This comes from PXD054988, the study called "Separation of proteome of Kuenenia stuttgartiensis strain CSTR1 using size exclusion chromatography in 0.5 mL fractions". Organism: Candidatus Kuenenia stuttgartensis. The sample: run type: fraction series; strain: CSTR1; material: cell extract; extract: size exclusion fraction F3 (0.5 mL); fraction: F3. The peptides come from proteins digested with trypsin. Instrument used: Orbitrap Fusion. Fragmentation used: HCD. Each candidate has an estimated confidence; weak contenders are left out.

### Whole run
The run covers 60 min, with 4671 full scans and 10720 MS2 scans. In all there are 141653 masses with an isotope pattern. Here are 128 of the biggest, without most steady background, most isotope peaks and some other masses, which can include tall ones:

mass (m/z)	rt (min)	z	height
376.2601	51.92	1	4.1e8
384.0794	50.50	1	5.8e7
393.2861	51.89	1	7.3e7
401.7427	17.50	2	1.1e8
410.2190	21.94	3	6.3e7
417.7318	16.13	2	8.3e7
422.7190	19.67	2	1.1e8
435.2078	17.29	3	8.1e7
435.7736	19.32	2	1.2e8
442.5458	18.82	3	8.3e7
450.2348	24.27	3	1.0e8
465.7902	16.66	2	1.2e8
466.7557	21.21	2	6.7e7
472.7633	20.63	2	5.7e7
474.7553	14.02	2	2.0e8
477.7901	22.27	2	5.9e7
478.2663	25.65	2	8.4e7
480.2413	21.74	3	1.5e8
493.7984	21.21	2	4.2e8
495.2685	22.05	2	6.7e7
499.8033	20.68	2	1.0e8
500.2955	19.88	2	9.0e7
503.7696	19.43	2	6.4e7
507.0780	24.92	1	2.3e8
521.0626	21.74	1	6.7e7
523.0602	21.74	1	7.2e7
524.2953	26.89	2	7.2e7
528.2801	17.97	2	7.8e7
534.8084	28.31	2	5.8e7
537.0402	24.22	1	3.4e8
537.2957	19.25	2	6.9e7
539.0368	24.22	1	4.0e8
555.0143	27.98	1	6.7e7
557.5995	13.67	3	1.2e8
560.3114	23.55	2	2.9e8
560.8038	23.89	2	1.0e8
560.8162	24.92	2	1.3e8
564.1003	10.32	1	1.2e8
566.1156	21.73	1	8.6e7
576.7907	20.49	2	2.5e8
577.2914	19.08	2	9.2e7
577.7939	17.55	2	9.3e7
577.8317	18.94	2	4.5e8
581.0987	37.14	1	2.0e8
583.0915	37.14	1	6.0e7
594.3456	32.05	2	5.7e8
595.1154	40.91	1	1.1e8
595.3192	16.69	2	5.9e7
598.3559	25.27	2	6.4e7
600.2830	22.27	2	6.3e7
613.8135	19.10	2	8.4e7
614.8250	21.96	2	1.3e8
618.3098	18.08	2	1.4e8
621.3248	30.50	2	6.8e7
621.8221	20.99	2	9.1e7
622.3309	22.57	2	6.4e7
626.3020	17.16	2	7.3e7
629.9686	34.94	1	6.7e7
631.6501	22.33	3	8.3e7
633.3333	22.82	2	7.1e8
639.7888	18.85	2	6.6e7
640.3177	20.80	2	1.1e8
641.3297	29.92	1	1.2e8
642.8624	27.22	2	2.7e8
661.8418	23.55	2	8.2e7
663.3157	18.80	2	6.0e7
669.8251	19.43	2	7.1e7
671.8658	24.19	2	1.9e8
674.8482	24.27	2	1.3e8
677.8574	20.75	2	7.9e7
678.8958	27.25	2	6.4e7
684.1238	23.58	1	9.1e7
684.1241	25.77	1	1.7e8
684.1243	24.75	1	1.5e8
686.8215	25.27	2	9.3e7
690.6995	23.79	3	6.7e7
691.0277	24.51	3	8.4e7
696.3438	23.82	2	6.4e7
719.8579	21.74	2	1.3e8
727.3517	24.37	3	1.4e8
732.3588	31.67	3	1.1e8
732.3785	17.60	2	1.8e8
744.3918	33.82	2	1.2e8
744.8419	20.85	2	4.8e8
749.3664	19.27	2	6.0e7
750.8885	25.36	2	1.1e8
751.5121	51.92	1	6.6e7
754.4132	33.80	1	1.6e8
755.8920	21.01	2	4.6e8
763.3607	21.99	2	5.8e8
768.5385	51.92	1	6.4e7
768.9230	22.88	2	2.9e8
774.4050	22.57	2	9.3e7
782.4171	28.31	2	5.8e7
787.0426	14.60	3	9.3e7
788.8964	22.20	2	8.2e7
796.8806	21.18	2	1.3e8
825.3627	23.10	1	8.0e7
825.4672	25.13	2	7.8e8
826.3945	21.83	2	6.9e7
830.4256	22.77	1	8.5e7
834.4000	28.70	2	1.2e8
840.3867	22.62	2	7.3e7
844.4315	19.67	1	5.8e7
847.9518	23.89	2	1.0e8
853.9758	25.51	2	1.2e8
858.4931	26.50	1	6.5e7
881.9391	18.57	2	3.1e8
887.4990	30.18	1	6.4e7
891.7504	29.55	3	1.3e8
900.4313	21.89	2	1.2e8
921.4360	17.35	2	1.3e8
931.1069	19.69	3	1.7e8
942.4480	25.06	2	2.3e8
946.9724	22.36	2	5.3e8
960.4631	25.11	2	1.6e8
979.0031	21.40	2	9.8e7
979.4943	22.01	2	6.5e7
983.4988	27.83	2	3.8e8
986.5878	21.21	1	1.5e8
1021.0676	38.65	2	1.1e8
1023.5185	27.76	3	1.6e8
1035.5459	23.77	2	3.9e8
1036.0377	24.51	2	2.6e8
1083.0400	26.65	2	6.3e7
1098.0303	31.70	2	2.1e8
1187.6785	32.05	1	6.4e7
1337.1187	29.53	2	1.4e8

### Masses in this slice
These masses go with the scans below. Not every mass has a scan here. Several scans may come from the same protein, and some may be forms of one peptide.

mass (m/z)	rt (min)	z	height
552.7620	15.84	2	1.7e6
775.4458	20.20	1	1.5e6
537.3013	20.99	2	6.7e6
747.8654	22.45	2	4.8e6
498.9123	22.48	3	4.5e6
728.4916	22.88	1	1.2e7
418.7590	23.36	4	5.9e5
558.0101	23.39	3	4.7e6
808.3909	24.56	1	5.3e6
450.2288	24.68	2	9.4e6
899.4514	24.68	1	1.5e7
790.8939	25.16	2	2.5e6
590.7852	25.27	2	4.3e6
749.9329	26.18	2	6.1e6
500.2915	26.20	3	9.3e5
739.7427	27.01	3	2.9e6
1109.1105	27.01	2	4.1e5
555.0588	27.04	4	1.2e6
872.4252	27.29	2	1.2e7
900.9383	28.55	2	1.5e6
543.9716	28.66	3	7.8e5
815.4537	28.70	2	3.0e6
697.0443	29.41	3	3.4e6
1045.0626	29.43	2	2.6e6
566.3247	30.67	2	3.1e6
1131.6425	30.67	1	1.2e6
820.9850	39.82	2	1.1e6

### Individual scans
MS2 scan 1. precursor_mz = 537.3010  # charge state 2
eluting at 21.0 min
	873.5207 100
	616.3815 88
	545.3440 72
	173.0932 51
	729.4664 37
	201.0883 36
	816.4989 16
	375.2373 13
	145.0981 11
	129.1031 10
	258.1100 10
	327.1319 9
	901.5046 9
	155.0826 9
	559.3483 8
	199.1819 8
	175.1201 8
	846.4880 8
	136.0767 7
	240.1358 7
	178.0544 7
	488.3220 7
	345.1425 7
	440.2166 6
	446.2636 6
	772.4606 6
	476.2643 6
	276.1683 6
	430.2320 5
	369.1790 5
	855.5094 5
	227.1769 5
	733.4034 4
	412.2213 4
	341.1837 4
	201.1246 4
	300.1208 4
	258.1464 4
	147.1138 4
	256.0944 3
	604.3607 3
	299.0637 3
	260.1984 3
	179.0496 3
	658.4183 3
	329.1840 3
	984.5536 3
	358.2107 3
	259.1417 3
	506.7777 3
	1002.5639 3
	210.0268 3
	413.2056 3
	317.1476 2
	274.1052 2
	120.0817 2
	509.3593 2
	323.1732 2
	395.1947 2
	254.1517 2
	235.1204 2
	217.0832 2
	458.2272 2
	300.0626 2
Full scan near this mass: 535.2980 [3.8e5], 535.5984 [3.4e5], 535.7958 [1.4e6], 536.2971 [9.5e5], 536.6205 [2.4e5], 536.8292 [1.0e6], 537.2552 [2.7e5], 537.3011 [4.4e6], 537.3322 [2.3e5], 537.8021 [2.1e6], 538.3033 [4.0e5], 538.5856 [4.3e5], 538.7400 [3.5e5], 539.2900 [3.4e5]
What each peak is: 175.1201 [y1], 276.1683 [y2], 375.2373 [y3], 488.3220 [y4], 545.3440 [y5], 616.3815 [y6], 729.4664 [y7], 816.4989 [y8], 873.5207 [y9], 1002.5639 [y10], 201.0883 [b2], 258.1100 [b3], 345.1425 [b4], 458.2272 [b5], 259.1417 [y2-NH3], 358.2107 [y3-NH3], 855.5094 [y9-H2O], 984.5536 [y10-H2O], 327.1319 [b4-H2O], 440.2166 [b5-H2O], 173.0932 [a2], 317.1476 [a4], 430.2320 [a5], 201.1246 [int SL], 240.1358 [int GSL-H2O], 256.0944 [int EGS-H2O], 258.1464 [int GSL], 274.1052 [int EGS], 329.1840 [int GSLA]
Ranking:
* AEGSLAGIVTR | 0.99
From: CBS domain-containing protein (kuste3937, Q1Q3V8, Kuenenia stuttgartiensis)

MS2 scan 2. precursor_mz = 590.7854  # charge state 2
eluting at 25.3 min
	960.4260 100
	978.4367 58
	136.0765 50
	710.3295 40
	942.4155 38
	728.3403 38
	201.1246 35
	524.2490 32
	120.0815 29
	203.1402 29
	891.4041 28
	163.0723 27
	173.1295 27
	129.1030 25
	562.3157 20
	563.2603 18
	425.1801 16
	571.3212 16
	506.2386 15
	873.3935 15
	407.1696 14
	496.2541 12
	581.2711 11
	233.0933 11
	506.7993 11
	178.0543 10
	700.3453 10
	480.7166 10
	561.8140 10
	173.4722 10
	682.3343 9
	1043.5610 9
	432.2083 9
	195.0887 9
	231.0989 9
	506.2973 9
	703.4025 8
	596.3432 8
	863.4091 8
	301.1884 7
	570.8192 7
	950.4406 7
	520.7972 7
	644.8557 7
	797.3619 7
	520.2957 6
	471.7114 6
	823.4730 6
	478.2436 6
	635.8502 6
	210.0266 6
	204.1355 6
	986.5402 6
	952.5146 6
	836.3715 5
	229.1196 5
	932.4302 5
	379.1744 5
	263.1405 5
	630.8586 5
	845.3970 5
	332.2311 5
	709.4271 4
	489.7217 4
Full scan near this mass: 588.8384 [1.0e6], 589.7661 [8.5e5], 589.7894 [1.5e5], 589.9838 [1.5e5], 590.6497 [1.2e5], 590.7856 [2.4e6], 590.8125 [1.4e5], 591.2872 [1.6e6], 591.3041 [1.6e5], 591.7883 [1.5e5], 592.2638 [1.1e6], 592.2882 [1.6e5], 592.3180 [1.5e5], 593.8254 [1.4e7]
What each peak is: 203.1402 [y2], 425.1801 [b4], 524.2490 [b5], 581.2711 [b6], 728.3403 [b7], 891.4041 [b8], 978.4367 [b9], 489.7217 [b9++], 407.1696 [b4-H2O], 506.2386 [b5-H2O], 563.2603 [b6-H2O], 710.3295 [b7-H2O], 873.3935 [b8-H2O], 960.4260 [b9-H2O], 480.7166 [b9-H2O++], 496.2541 [a5], 700.3453 [a7], 863.4091 [a8], 950.4406 [a9], 173.1295 [int SL-CO], 201.1246 [int SL], 120.0815 [imm. F], 136.0765 [imm. Y]
Ranking:
* EGTHVGFYSLA | 0.99
From: CBS domain-containing protein (kuste3937, Q1Q3V8, Kuenenia stuttgartiensis)

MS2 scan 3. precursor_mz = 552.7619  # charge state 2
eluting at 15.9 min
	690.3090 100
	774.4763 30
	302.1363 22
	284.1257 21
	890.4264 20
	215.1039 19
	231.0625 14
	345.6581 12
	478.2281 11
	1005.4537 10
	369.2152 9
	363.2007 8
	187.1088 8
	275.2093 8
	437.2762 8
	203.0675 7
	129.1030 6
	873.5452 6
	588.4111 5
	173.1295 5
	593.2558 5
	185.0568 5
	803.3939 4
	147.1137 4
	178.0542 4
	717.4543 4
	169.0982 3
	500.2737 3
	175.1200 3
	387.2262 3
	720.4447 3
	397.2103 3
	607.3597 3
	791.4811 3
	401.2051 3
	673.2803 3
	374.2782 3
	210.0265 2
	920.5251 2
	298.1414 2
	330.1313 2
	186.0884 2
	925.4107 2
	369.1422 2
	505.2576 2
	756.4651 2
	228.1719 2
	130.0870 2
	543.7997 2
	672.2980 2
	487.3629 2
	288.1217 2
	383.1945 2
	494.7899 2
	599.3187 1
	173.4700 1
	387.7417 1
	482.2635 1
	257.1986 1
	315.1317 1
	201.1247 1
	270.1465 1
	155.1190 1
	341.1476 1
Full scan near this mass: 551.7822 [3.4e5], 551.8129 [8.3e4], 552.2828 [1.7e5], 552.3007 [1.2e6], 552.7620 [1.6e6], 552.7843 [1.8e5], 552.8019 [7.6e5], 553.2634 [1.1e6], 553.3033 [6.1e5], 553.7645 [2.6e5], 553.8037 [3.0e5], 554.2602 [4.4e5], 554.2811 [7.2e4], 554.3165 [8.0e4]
What each peak is: 175.1200 [y1], 363.2007 [y3], 478.2281 [y4], 593.2558 [y5], 690.3090 [y6], 345.6581 [y6++], 803.3939 [y7], 890.4264 [y8], 1005.4537 [y9], 215.1039 [b2], 302.1363 [b3], 672.2980 [y6-H2O], 673.2803 [y6-NH3], 284.1257 [b3-H2O], 397.2103 [b4-H2O], 187.1088 [a2], 173.1295 [int SL-CO], 185.0568 [int DS-H2O], 201.1247 [int SL], 203.0675 [int DS], 231.0625 [int DD]
Ranking:
* VDSLPDDTSR | 0.99
From: CBS domain-containing protein (kuste3937, Q1Q3V8, Kuenenia stuttgartiensis)

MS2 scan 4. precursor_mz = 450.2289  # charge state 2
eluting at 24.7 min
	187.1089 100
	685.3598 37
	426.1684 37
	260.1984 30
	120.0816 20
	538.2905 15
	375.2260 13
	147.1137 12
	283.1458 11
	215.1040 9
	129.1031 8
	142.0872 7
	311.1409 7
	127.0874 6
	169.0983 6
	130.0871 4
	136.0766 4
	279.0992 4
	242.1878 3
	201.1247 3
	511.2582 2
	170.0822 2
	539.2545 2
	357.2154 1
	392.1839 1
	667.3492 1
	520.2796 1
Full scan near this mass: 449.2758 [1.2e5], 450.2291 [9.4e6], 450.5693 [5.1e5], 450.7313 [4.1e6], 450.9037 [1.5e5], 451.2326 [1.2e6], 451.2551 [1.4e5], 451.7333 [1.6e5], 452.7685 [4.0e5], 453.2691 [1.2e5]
What each peak is: 147.1137 [y1], 260.1984 [y2], 375.2260 [y3], 538.2905 [y4], 685.3598 [y5], 215.1040 [b2], 129.1031 [y1-H2O], 130.0871 [y1-NH3], 242.1878 [y2-H2O], 357.2154 [y3-H2O], 520.2796 [y4-H2O], 667.3492 [y5-H2O], 187.1089 [a2], 279.0992 [int YD], 283.1458 [int FY-CO], 311.1409 [int FY], 392.1839 [int YDL], 426.1684 [int FYD], 539.2545 [int FYDL], 120.0816 [imm. F], 136.0766 [imm. Y]
Ranking:
* DVFYDLK | 0.99
From: CBS domain-containing protein (kuste3937, Q1Q3V8, Kuenenia stuttgartiensis)

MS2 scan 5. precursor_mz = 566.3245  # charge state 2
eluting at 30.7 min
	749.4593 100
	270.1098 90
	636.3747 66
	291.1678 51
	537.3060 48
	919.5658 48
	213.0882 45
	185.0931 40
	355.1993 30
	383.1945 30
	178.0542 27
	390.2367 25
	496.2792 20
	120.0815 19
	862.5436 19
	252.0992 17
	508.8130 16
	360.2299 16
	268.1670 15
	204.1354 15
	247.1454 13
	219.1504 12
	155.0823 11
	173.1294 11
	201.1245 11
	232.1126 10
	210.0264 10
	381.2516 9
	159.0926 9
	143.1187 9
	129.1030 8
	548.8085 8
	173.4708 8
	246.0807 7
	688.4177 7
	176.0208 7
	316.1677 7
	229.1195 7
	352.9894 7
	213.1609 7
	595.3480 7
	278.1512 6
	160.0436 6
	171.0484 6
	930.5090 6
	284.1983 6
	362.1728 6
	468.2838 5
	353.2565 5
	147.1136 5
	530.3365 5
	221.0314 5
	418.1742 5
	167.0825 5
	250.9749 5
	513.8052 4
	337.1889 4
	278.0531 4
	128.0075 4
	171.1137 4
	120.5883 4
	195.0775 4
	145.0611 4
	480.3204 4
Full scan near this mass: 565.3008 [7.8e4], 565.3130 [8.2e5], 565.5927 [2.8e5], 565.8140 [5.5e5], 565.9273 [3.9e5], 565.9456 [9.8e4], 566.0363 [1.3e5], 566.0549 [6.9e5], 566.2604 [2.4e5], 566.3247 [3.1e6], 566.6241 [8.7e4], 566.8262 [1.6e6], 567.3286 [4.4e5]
What each peak is: 147.1136 [y1], 204.1354 [y2], 291.1678 [y3], 390.2367 [y4], 537.3060 [y5], 636.3747 [y6], 749.4593 [y7], 862.5436 [y8], 919.5658 [y9], 508.8130 [y10++], 213.0882 [b2], 270.1098 [b3], 383.1945 [b4], 496.2792 [b5], 595.3480 [b6], 129.1030 [y1-H2O], 195.0775 [b2-H2O], 252.0992 [b3-H2O], 185.0931 [a2], 355.1993 [a4], 468.2838 [a5], 143.1187 [int GL-CO], 145.0611 [int SG], 155.0823 [int PG], 171.1137 [int GL], 213.1609 [int LV], 219.1504 [int VF-CO], 247.1454 [int VF], 268.1670 [int PGL], 284.1983 [int GLL], 360.2299 [int LVF], 381.2516 [int PGLL], 480.3204 [int PGLLV], 120.0815 [imm. F]
Ranking:
* DPGLLVFVSGK | 0.99
From: CBS domain-containing protein (kuste3937, Q1Q3V8, Kuenenia stuttgartiensis)

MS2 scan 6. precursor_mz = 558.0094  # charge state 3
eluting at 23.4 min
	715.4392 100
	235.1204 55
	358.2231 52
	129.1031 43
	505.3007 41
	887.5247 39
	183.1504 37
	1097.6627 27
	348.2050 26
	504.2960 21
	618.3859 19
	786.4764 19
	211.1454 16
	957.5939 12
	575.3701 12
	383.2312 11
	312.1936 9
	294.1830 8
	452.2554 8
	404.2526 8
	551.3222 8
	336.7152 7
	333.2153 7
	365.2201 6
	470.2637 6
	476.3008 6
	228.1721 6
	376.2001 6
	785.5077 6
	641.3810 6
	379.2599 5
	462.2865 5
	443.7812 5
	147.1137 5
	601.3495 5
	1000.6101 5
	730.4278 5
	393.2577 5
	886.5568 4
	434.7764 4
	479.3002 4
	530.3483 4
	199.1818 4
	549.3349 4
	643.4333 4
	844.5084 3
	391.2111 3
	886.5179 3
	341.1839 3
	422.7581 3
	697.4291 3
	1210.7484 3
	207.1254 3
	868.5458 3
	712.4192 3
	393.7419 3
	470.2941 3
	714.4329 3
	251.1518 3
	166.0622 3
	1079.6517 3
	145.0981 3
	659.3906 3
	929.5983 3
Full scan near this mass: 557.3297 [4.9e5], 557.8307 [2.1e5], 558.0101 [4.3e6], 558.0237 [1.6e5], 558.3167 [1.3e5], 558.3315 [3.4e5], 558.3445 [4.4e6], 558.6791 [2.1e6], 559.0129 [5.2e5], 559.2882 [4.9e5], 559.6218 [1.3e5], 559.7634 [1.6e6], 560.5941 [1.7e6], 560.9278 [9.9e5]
What each peak is: 147.1137 [y1], 333.2153 [y3], 404.2526 [y4], 505.3007 [y5], 618.3859 [y6], 715.4392 [y7], 358.2231 [y7++], 786.4764 [y8], 393.7419 [y8++], 887.5247 [y9], 1000.6101 [y10], 1097.6627 [y11], 549.3349 [y11++], 1210.7484 [y12], 228.1721 [b2], 462.2865 [b4], 575.3701 [b5], 336.7152 [b6++], 785.5077 [b7], 393.2577 [b7++], 886.5568 [b8], 443.7812 [b8++], 957.5939 [b9], 479.3002 [b9++], 129.1031 [y1-H2O], 697.4291 [y7-H2O], 1079.6517 [y11-H2O], 211.1454 [b2-NH3], 868.5458 [b8-H2O], 434.7764 [b8-H2O++], 470.2941 [b9-H2O++], 929.5983 [a9], 207.1254 [int PH-CO], 235.1204 [int PH], 251.1518 [int HI], 294.1830 [int PIT-H2O], 312.1936 [int PIT], 348.2050 [int PHI], 383.2312 [int PITA], 470.2637 [int PITAS], 476.3008 [int KPHI], 659.3906 [int PHIPIT]
Ranking:
* VKPHIPITAPITASVK | 0.99
From: CBS domain-containing protein (kuste3937, Q1Q3V8, Kuenenia stuttgartiensis)

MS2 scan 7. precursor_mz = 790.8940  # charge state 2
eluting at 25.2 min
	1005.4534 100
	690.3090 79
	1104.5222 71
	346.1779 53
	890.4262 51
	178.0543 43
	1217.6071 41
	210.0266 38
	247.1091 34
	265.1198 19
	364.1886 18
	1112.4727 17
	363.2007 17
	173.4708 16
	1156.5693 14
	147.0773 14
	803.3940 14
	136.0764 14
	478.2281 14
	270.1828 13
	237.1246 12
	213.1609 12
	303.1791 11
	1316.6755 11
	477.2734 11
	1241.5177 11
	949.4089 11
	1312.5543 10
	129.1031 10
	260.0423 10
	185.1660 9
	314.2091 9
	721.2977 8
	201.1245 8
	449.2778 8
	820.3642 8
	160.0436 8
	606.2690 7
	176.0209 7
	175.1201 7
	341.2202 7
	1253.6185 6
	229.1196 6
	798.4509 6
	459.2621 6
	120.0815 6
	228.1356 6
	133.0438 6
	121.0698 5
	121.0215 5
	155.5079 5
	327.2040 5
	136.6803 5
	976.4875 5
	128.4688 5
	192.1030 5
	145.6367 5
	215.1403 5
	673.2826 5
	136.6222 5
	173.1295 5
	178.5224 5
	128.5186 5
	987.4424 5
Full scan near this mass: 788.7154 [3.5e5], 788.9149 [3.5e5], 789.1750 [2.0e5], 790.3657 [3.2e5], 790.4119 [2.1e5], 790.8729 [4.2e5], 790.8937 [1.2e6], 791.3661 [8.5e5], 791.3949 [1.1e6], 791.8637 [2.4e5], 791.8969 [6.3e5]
Relative to scan 3, this peptide measures about 476.26 Da heavier. Shared peaks include scan 3's y1, y3, y4, y6, y7, y8 and y9.
What each peak is: 175.1201 [y1], 363.2007 [y3], 478.2281 [y4], 690.3090 [y6], 803.3940 [y7], 890.4262 [y8], 1005.4534 [y9], 1104.5222 [y10], 1217.6071 [y11], 1316.6755 [y12], 265.1198 [b2], 364.1886 [b3], 477.2734 [b4], 673.2826 [y6-NH3], 987.4424 [y9-H2O], 247.1091 [b2-H2O], 346.1779 [b3-H2O], 459.2621 [b4-H2O], 237.1246 [a2], 449.2778 [a4], 173.1295 [int TV-CO], 185.1660 [int VL-CO], 201.1245 [int TV], 213.1609 [int VL], 314.2091 [int TVL], 136.0764 [imm. Y]
Ranking:
* YTVLVDSLPDDTSR | 0.99
From: CBS domain-containing protein (kuste3937, Q1Q3V8, Kuenenia stuttgartiensis)

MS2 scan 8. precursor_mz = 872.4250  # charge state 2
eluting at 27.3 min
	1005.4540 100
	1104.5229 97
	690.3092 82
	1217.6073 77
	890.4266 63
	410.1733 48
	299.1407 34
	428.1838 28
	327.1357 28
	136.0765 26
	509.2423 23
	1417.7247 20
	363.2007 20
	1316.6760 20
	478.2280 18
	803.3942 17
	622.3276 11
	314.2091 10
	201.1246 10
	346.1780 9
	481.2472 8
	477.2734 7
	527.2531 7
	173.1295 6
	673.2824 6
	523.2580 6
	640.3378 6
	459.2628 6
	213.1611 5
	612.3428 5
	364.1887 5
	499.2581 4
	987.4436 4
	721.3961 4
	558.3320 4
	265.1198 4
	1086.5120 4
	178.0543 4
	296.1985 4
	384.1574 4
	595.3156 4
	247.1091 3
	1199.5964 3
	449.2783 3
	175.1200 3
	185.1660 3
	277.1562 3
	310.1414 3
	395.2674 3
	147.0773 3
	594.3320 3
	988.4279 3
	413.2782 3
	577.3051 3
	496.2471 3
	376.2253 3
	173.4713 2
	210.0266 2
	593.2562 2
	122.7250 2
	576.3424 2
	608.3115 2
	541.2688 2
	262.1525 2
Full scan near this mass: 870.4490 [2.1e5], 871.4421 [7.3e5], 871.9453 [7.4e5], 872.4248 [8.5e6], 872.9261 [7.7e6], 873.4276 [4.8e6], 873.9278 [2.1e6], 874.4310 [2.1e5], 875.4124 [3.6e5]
Compared with scan 7, the neutral mass is about 163.06 Da heavier. Shared peaks include scan 7's y4, y6, y7, y8, y9, y10, y11 and y12. Shifted by that mass: that scan's b2 to 428.1838 (b3 here), b3 to 527.2531 (b4 here), b4 to 640.3378 (b5 here).
What each peak is: 175.1200 [y1], 262.1525 [y2], 363.2007 [y3], 478.2280 [y4], 593.2562 [y5], 690.3092 [y6], 803.3942 [y7], 890.4266 [y8], 1005.4540 [y9], 1104.5229 [y10], 1217.6073 [y11], 1316.6760 [y12], 1417.7247 [y13], 327.1357 [b2], 428.1838 [b3], 527.2531 [b4], 640.3378 [b5], 346.1780 [y3-NH3], 673.2824 [y6-NH3], 987.4436 [y9-H2O], 988.4279 [y9-NH3], 1086.5120 [y10-H2O], 1199.5964 [y11-H2O], 410.1733 [b3-H2O], 509.2423 [b4-H2O], 622.3276 [b5-H2O], 721.3961 [b6-H2O], 299.1407 [a2], 499.2581 [a4], 612.3428 [a5], 173.1295 [int TV-CO], 185.1660 [int VL-CO], 201.1246 [int TV], 213.1611 [int VL], 247.1091 [int YT-H2O], 265.1198 [int YT], 296.1985 [int TVL-H2O], 314.2091 [int TVL], 364.1887 [int YTV], 413.2782 [int TVLV], 477.2734 [int YTVL], 136.0765 [imm. Y]
Ranking:
* YYTVLVDSLPDDTSR | 0.99
From: CBS domain-containing protein (kuste3937, Q1Q3V8, Kuenenia stuttgartiensis)

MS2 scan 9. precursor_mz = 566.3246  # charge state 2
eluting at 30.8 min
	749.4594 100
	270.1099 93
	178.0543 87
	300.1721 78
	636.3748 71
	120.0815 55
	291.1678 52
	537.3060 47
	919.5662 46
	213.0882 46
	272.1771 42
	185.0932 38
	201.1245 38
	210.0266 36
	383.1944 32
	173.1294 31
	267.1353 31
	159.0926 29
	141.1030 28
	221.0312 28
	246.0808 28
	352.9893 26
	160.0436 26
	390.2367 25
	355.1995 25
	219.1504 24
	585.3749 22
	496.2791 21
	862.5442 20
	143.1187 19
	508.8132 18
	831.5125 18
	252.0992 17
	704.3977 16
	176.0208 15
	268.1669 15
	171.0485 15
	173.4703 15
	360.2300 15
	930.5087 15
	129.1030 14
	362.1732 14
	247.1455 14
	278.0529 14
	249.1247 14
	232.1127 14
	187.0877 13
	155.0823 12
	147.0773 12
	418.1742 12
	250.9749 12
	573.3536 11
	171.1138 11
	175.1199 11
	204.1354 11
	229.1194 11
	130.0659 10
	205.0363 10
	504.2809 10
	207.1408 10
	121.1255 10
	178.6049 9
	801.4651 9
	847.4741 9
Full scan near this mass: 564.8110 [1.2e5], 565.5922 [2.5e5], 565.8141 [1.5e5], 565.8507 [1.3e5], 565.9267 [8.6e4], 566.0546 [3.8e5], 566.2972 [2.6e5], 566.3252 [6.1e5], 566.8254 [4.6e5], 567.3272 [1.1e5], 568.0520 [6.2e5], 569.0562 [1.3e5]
Same precursor as scan 5 and at about the same time. Recurring here: scan 5's y3, y4, y5, y6, y7, y8, y9 and y10++.
What each peak is: 204.1354 [y2], 291.1678 [y3], 390.2367 [y4], 537.3060 [y5], 636.3748 [y6], 749.4594 [y7], 862.5442 [y8], 919.5662 [y9], 508.8132 [y10++], 213.0882 [b2], 270.1099 [b3], 383.1944 [b4], 496.2791 [b5], 129.1030 [y1-H2O], 252.0992 [b3-H2O], 185.0932 [a2], 355.1995 [a4], 143.1187 [int GL-CO], 155.0823 [int PG], 171.1138 [int GL], 219.1504 [int VF-CO], 247.1455 [int VF], 268.1669 [int PGL], 360.2300 [int LVF], 120.0815 [imm. F]
Ranking:
* DPGLLVFVSGK | 0.99
From: CBS domain-containing protein (kuste3937, Q1Q3V8, Kuenenia stuttgartiensis)

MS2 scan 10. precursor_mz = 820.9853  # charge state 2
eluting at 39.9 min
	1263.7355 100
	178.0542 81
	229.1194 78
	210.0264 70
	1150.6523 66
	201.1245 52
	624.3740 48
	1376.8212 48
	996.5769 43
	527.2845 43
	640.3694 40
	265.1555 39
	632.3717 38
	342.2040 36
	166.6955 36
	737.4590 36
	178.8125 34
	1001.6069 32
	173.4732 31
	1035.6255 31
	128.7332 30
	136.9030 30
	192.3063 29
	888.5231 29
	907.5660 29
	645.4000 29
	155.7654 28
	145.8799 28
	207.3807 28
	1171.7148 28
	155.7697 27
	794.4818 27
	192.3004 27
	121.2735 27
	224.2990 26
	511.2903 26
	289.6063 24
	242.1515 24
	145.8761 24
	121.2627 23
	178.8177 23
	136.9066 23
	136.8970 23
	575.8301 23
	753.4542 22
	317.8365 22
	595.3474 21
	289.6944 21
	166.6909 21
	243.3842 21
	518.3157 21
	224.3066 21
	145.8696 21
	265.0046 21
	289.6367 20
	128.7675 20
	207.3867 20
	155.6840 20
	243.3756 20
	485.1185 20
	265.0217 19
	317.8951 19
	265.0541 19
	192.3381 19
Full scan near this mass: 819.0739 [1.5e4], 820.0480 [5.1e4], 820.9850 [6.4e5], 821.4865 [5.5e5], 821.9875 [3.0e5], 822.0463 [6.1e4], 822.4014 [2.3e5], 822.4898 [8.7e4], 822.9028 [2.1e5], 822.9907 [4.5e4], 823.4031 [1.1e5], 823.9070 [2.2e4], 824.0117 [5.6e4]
What each peak is: 265.1555 [y2], 645.4000 [y6], 888.5231 [y8], 1001.6069 [y9], 1171.7148 [y11], 229.1194 [b2], 342.2040 [b3], 527.2845 [b5], 640.3694 [b6], 753.4542 [b7], 996.5769 [b9], 1150.6523 [b11], 575.8301 [b11++], 1263.7355 [b12], 632.3717 [b12++], 1376.8212 [b13], 201.1245 [a2]
Ranking:
* DILQGIIKDPGLLVF | 0.99
From: CBS domain-containing protein (kuste3937, Q1Q3V8, Kuenenia stuttgartiensis)

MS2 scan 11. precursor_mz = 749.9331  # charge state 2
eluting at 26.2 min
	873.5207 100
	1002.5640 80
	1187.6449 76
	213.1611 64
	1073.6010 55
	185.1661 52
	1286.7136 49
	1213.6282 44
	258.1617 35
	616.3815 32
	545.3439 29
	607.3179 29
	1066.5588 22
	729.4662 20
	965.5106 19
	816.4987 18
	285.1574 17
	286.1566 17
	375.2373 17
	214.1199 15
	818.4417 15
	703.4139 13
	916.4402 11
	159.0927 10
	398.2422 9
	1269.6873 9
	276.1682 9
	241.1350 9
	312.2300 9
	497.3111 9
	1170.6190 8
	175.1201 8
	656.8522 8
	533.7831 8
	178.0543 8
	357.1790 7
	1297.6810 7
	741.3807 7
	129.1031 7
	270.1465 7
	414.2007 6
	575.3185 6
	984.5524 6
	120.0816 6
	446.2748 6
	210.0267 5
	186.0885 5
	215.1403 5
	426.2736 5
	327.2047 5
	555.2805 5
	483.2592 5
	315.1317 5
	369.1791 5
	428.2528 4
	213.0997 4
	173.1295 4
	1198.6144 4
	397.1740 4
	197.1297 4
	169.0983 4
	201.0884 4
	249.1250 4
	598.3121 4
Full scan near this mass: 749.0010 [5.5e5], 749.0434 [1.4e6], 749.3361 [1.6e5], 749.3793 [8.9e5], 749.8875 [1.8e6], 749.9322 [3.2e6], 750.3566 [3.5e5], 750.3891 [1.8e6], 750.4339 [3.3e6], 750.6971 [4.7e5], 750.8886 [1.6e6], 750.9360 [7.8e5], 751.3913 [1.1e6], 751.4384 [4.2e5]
Compared with scan 1, the neutral mass is about 425.26 Da heavier. The peaks in common include that scan's y2, y3, y5, y6, y7, y8, y9 and y10.
What each peak is: 175.1201 [y1], 276.1682 [y2], 375.2373 [y3], 545.3439 [y5], 616.3815 [y6], 729.4662 [y7], 816.4987 [y8], 873.5207 [y9], 1002.5640 [y10], 1073.6010 [y11], 1187.6449 [y12], 1286.7136 [y13], 213.1611 [b2], 312.2300 [b3], 426.2736 [b4], 497.3111 [b5], 984.5524 [y10-H2O], 1170.6190 [y12-NH3], 1269.6873 [y13-NH3], 185.1661 [a2], 186.0885 [int NA], 201.0884 [int AE], 214.1199 [int VN], 285.1574 [int VNA], 315.1317 [int NAE], 327.2047 [int IVN], 398.2422 [int IVNA], 414.2007 [int VNAE]
Ranking:
* VIVNAEGSLAGIVTR | 0.99
From: CBS domain-containing protein (kuste3937, Q1Q3V8, Kuenenia stuttgartiensis)

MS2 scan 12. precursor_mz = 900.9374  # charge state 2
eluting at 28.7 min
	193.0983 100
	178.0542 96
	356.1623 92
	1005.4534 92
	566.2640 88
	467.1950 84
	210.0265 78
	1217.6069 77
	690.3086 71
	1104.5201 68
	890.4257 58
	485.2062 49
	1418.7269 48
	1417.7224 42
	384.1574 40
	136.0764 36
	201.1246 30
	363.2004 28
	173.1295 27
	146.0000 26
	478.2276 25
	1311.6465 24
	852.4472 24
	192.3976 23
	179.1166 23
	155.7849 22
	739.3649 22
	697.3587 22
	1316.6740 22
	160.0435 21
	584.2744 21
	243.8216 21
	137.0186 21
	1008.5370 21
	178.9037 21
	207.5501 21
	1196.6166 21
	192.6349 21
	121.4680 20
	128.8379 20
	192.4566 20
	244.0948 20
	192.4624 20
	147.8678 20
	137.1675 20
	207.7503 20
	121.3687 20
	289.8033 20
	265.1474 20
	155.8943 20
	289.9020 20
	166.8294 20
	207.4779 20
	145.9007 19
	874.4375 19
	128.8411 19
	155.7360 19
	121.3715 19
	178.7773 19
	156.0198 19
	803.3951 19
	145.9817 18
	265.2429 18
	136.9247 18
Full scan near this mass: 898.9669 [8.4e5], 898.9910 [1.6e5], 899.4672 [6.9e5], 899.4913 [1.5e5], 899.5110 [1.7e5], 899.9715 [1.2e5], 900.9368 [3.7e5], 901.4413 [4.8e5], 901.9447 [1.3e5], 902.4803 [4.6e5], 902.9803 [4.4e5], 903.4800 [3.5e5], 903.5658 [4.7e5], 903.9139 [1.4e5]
Compared with scan 8, this peptide measures about 57.02 Da heavier. The peaks in common include scan 8's y6, y7, y8, y9, y10, y11, y12 and y13. Shifted by that mass: that scan's b2 to 384.1574, b3 to 485.2062, b4 to 584.2744, b5 to 697.3587.
What each peak is: 363.2004 [y3], 478.2276 [y4], 690.3086 [y6], 803.3951 [y7], 890.4257 [y8], 1005.4534 [y9], 1104.5201 [y10], 1217.6069 [y11], 1316.6740 [y12], 1417.7224 [y13], 384.1574 [b2], 485.2062 [b3], 584.2744 [b4], 697.3587 [b5], 467.1950 [b3-H2O], 566.2640 [b4-H2O], 193.0983 [a1], 356.1623 [a2], 173.1295 [int TV-CO], 201.1246 [int TV], 136.0764 [imm. Y], 1418.7269 [y13 iso1]
Ranking:
* (+57.02)-YYTVLVDSLPDDTSR | 0.70
* anything else | 0.30
From: CBS domain-containing protein (kuste3937, Q1Q3V8, Kuenenia stuttgartiensis), if the peptide is right

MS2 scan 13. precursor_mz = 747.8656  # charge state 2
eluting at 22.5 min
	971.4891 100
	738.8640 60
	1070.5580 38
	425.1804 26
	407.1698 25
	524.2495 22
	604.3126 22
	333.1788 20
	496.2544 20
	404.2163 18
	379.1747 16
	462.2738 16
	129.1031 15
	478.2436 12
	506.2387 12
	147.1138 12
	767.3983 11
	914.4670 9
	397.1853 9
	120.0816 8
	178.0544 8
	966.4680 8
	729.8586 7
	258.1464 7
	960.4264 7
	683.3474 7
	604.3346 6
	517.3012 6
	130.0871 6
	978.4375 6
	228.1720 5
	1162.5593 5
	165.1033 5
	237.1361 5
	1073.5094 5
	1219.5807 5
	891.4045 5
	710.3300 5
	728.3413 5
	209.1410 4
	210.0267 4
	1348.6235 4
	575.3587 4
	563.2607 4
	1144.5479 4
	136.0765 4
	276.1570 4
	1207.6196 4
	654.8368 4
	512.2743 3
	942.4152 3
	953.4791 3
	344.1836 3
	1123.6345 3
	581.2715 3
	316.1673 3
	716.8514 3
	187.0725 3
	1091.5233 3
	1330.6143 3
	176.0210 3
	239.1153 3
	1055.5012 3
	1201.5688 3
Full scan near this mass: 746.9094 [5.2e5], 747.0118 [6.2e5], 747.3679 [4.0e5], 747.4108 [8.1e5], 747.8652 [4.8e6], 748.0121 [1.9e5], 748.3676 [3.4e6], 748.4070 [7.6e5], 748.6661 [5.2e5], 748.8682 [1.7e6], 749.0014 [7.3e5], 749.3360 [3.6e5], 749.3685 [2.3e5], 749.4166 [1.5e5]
Compared with scan 2, the neutral mass is about 314.16 Da heavier. Shared peaks include scan 2's b4, b5, b6, b7, b8 and b9. Shifted by that mass: scan 2's y2 to 517.3012 (y5 here).
What each peak is: 147.1138 [y1], 276.1570 [y2], 333.1788 [y3], 404.2163 [y4], 517.3012 [y5], 604.3346 [y6], 767.3983 [y7], 914.4670 [y8], 971.4891 [y9], 1070.5580 [y10], 1207.6196 [y11], 604.3126 [y11++], 654.8368 [y12++], 683.3474 [y13++], 187.0725 [b2], 425.1804 [b4], 524.2495 [b5], 581.2715 [b6], 728.3413 [b7], 891.4045 [b8], 978.4375 [b9], 1091.5233 [b10], 1162.5593 [b11], 1219.5807 [b12], 1348.6235 [b13], 129.1031 [y1-H2O], 130.0871 [y1-NH3], 258.1464 [y2-H2O], 953.4791 [y9-H2O], 407.1698 [b4-H2O], 506.2387 [b5-H2O], 563.2607 [b6-H2O], 710.3300 [b7-H2O], 960.4264 [b9-H2O], 1073.5094 [b10-H2O], 1144.5479 [b11-H2O], 1201.5688 [b12-H2O], 1330.6143 [b13-H2O], 397.1853 [a4], 496.2544 [a5], 738.8640 [prec-H2O++], 209.1410 [int HV-CO], 237.1361 [int HV], 239.1153 [int TH], 120.0816 [imm. F], 136.0765 [imm. Y]
Ranking:
* EGTHVGFYSLAGEK | 0.99
From: CBS domain-containing protein (kuste3937, Q1Q3V8, Kuenenia stuttgartiensis)

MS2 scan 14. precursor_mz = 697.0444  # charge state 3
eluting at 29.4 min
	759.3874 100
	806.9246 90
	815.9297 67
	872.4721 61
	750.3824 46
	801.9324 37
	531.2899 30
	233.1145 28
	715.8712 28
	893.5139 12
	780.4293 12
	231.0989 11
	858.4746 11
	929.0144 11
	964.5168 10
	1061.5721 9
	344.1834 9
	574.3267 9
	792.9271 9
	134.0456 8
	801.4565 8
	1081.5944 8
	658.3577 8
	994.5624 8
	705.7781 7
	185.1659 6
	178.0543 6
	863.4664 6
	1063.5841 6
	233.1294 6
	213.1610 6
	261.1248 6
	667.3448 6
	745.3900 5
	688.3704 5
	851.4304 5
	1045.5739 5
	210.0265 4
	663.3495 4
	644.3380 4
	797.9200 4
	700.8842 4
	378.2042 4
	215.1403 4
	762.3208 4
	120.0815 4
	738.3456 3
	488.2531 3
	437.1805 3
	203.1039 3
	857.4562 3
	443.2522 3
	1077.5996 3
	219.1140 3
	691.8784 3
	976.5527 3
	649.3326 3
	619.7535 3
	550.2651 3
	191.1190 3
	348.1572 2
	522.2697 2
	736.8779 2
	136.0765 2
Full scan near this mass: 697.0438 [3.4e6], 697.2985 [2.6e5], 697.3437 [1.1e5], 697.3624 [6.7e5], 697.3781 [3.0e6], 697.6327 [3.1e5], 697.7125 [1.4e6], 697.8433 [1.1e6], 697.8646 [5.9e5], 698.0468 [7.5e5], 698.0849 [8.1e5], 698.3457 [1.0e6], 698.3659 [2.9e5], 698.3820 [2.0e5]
What each peak is: 134.0456 [y1], 233.1145 [y2], 231.0989 [b2], 344.1834 [b3], 443.2522 [b4], 667.3448 [b6], 780.4293 [b7], 893.5139 [b8], 994.5624 [b9], 1081.5944 [b10], 658.3577 [b12++], 715.8712 [b13++], 759.3874 [b14++], 815.9297 [b15++], 872.4721 [b16++], 929.0144 [b17++], 649.3326 [b6-H2O], 976.5527 [b9-H2O], 1063.5841 [b10-H2O], 750.3824 [b14-H2O++], 806.9246 [b15-H2O++], 863.4664 [b16-H2O++], 203.1039 [a2], 185.1659 [int IV-CO], 213.1610 [int IV], 215.1403 [int IT], 437.1805 [int SPHD], 550.2651 [int PHDSI], 663.3495 [int PHDSII]
Ranking:
* TEIVSHLITSPHDSIILVD | 0.99
From: CBS domain-containing protein (kuste3937, Q1Q3V8, Kuenenia stuttgartiensis)

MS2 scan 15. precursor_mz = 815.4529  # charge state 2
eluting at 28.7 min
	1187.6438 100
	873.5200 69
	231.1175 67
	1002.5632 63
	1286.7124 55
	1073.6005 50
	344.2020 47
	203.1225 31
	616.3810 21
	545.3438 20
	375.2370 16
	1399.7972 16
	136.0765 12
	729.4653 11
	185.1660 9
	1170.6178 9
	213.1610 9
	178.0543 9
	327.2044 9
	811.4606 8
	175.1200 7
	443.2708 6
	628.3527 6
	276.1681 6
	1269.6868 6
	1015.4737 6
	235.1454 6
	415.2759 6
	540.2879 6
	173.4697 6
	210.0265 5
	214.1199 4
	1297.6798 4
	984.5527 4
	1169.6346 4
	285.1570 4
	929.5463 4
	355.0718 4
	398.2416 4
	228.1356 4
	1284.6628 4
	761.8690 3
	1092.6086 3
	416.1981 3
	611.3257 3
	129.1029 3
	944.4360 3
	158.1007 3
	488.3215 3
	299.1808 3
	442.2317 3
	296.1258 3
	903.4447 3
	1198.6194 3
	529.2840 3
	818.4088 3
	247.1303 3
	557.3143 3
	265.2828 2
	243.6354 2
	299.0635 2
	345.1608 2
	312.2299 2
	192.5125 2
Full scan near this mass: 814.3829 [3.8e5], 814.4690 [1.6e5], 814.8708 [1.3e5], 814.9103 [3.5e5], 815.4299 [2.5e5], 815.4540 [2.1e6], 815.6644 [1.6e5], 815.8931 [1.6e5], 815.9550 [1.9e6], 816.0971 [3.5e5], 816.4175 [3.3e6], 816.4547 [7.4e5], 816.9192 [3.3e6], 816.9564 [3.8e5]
Against scan 11, the neutral mass is about 131.04 Da heavier. Shared peaks include scan 11's y5, y6, y7, y9, y10, y11, y12 and y13. Shifted by that mass: that scan's b2 to 344.2020 (b3 here), b3 to 443.2708 (b4 here), b4 to 557.3143 (b5 here), b5 to 628.3527 (b6 here).
What each peak is: 175.1200 [y1], 276.1681 [y2], 375.2370 [y3], 488.3215 [y4], 545.3438 [y5], 616.3810 [y6], 729.4653 [y7], 873.5200 [y9], 1002.5632 [y10], 1073.6005 [y11], 1187.6438 [y12], 1286.7124 [y13], 1399.7972 [y14], 231.1175 [b2], 344.2020 [b3], 443.2708 [b4], 557.3143 [b5], 628.3527 [b6], 984.5527 [y10-H2O], 1169.6346 [y12-H2O], 1170.6178 [y12-NH3], 1269.6868 [y13-NH3], 540.2879 [b5-NH3], 611.3257 [b6-NH3], 203.1225 [a2], 415.2759 [a4], 185.1660 [int VI-CO], 213.1610 [int VI], 214.1199 [int VN], 285.1570 [int VNA], 312.2299 [int VIV], 327.2044 [int IVN], 398.2416 [int IVNA]
Ranking:
* MVIVNAEGSLAGIVTR | 0.99
From: CBS domain-containing protein (kuste3937, Q1Q3V8, Kuenenia stuttgartiensis)

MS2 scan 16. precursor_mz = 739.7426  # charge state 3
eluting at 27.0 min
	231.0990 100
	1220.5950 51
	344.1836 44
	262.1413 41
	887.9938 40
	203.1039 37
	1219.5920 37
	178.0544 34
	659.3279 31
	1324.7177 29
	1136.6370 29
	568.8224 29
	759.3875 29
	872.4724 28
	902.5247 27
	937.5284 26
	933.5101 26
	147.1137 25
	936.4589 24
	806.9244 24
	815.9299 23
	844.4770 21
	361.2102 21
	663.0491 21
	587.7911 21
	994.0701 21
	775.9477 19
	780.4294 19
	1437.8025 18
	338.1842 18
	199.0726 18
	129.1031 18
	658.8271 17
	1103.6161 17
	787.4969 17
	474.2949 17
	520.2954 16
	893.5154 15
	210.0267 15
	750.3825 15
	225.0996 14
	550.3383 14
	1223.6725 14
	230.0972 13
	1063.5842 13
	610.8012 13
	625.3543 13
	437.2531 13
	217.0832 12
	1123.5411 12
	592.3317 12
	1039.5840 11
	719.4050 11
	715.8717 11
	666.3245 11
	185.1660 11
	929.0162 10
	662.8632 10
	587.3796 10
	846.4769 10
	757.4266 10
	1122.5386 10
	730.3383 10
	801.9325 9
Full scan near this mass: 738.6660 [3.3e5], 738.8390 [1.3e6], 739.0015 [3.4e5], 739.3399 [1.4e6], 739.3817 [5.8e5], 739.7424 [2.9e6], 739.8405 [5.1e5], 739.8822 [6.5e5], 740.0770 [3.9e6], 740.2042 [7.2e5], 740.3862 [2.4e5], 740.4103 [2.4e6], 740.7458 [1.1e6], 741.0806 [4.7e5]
Relative to scan 14, the neutral mass is about 128.09 Da heavier. Shared peaks include scan 14's b3, b7, b8, b13++, b14++, b15++, b16++ and b17++. Moved by the same mass: that scan's y1 to 262.1413 (y2 here), y2 to 361.2102 (y3 here).
What each peak is: 147.1137 [y1], 262.1413 [y2], 361.2102 [y3], 474.2949 [y4], 587.3796 [y5], 787.4969 [y7], 902.5247 [y8], 1039.5840 [y9], 520.2954 [y9++], 1136.6370 [y10], 568.8224 [y10++], 1223.6725 [y11], 1324.7177 [y12], 662.8632 [y12++], 1437.8025 [y13], 719.4050 [y13++], 775.9477 [y14++], 844.4770 [y15++], 887.9938 [y16++], 937.5284 [y17++], 625.3543 [y17+++], 994.0701 [y18++], 663.0491 [y18+++], 231.0990 [b2], 344.1836 [b3], 780.4294 [b7], 893.5154 [b8], 715.8717 [b13++], 759.3875 [b14++], 815.9299 [b15++], 872.4724 [b16++], 929.0162 [b17++], 129.1031 [y1-H2O], 1063.5842 [b10-H2O], 750.3825 [b14-H2O++], 806.9244 [b15-H2O++], 203.1039 [a2], 225.0996 [int SH], 338.1842 [int SHL], 437.2531 [int IVSH]
Ranking:
* TEIVSHLITSPHDSIILVDK | 0.99
From: CBS domain-containing protein (kuste3937, Q1Q3V8, Kuenenia stuttgartiensis)

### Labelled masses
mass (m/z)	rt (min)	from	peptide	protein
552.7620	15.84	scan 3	VDSLPDDTSR	CBS domain-containing protein (Q1Q3V8)
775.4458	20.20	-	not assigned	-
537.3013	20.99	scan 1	AEGSLAGIVTR	CBS domain-containing protein (Q1Q3V8)
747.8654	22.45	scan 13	EGTHVGFYSLAGEK	CBS domain-containing protein (Q1Q3V8)
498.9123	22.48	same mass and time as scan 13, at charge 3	EGTHVGFYSLAGEK	CBS domain-containing protein (Q1Q3V8)
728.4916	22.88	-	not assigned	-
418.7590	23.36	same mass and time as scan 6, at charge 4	VKPHIPITAPITASVK	CBS domain-containing protein (Q1Q3V8)
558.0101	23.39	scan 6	VKPHIPITAPITASVK	CBS domain-containing protein (Q1Q3V8)
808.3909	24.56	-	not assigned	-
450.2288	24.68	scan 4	DVFYDLK	CBS domain-containing protein (Q1Q3V8)
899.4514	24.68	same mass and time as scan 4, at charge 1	DVFYDLK	CBS domain-containing protein (Q1Q3V8)
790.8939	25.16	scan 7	YTVLVDSLPDDTSR	CBS domain-containing protein (Q1Q3V8)
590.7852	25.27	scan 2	EGTHVGFYSLA	CBS domain-containing protein (Q1Q3V8)
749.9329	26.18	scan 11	VIVNAEGSLAGIVTR	CBS domain-containing protein (Q1Q3V8)
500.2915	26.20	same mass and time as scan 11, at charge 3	VIVNAEGSLAGIVTR	CBS domain-containing protein (Q1Q3V8)
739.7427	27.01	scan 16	TEIVSHLITSPHDSIILVDK	CBS domain-containing protein (Q1Q3V8)
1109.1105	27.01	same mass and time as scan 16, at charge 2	TEIVSHLITSPHDSIILVDK	CBS domain-containing protein (Q1Q3V8)
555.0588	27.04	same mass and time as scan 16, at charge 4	TEIVSHLITSPHDSIILVDK	CBS domain-containing protein (Q1Q3V8)
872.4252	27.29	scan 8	YYTVLVDSLPDDTSR	CBS domain-containing protein (Q1Q3V8)
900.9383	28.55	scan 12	(+57.02)-YYTVLVDSLPDDTSR (uncertain)	CBS domain-containing protein (Q1Q3V8), if the peptide is right
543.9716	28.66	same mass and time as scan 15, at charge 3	MVIVNAEGSLAGIVTR	CBS domain-containing protein (Q1Q3V8)
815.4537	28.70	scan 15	MVIVNAEGSLAGIVTR	CBS domain-containing protein (Q1Q3V8)
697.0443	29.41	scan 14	TEIVSHLITSPHDSIILVD	CBS domain-containing protein (Q1Q3V8)
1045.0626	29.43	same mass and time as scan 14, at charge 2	TEIVSHLITSPHDSIILVD	CBS domain-containing protein (Q1Q3V8)
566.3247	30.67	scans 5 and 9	DPGLLVFVSGK	CBS domain-containing protein (Q1Q3V8)
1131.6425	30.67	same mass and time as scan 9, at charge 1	DPGLLVFVSGK	CBS domain-containing protein (Q1Q3V8)
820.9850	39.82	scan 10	DILQGIIKDPGLLVF	CBS domain-containing protein (Q1Q3V8)

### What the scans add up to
- Scans 1, 2, 3, 4, 5, 6, 7, 8, 9, 10, 11, 13, 14, 15 and 16: 14 peptides of CBS domain-containing protein (kuste3937, Q1Q3V8, Kuenenia stuttgartiensis). These scans cover residues 122-163, 170-185, 204-217 and 228-262 of its 396 residues. Scan 12 may belong here too.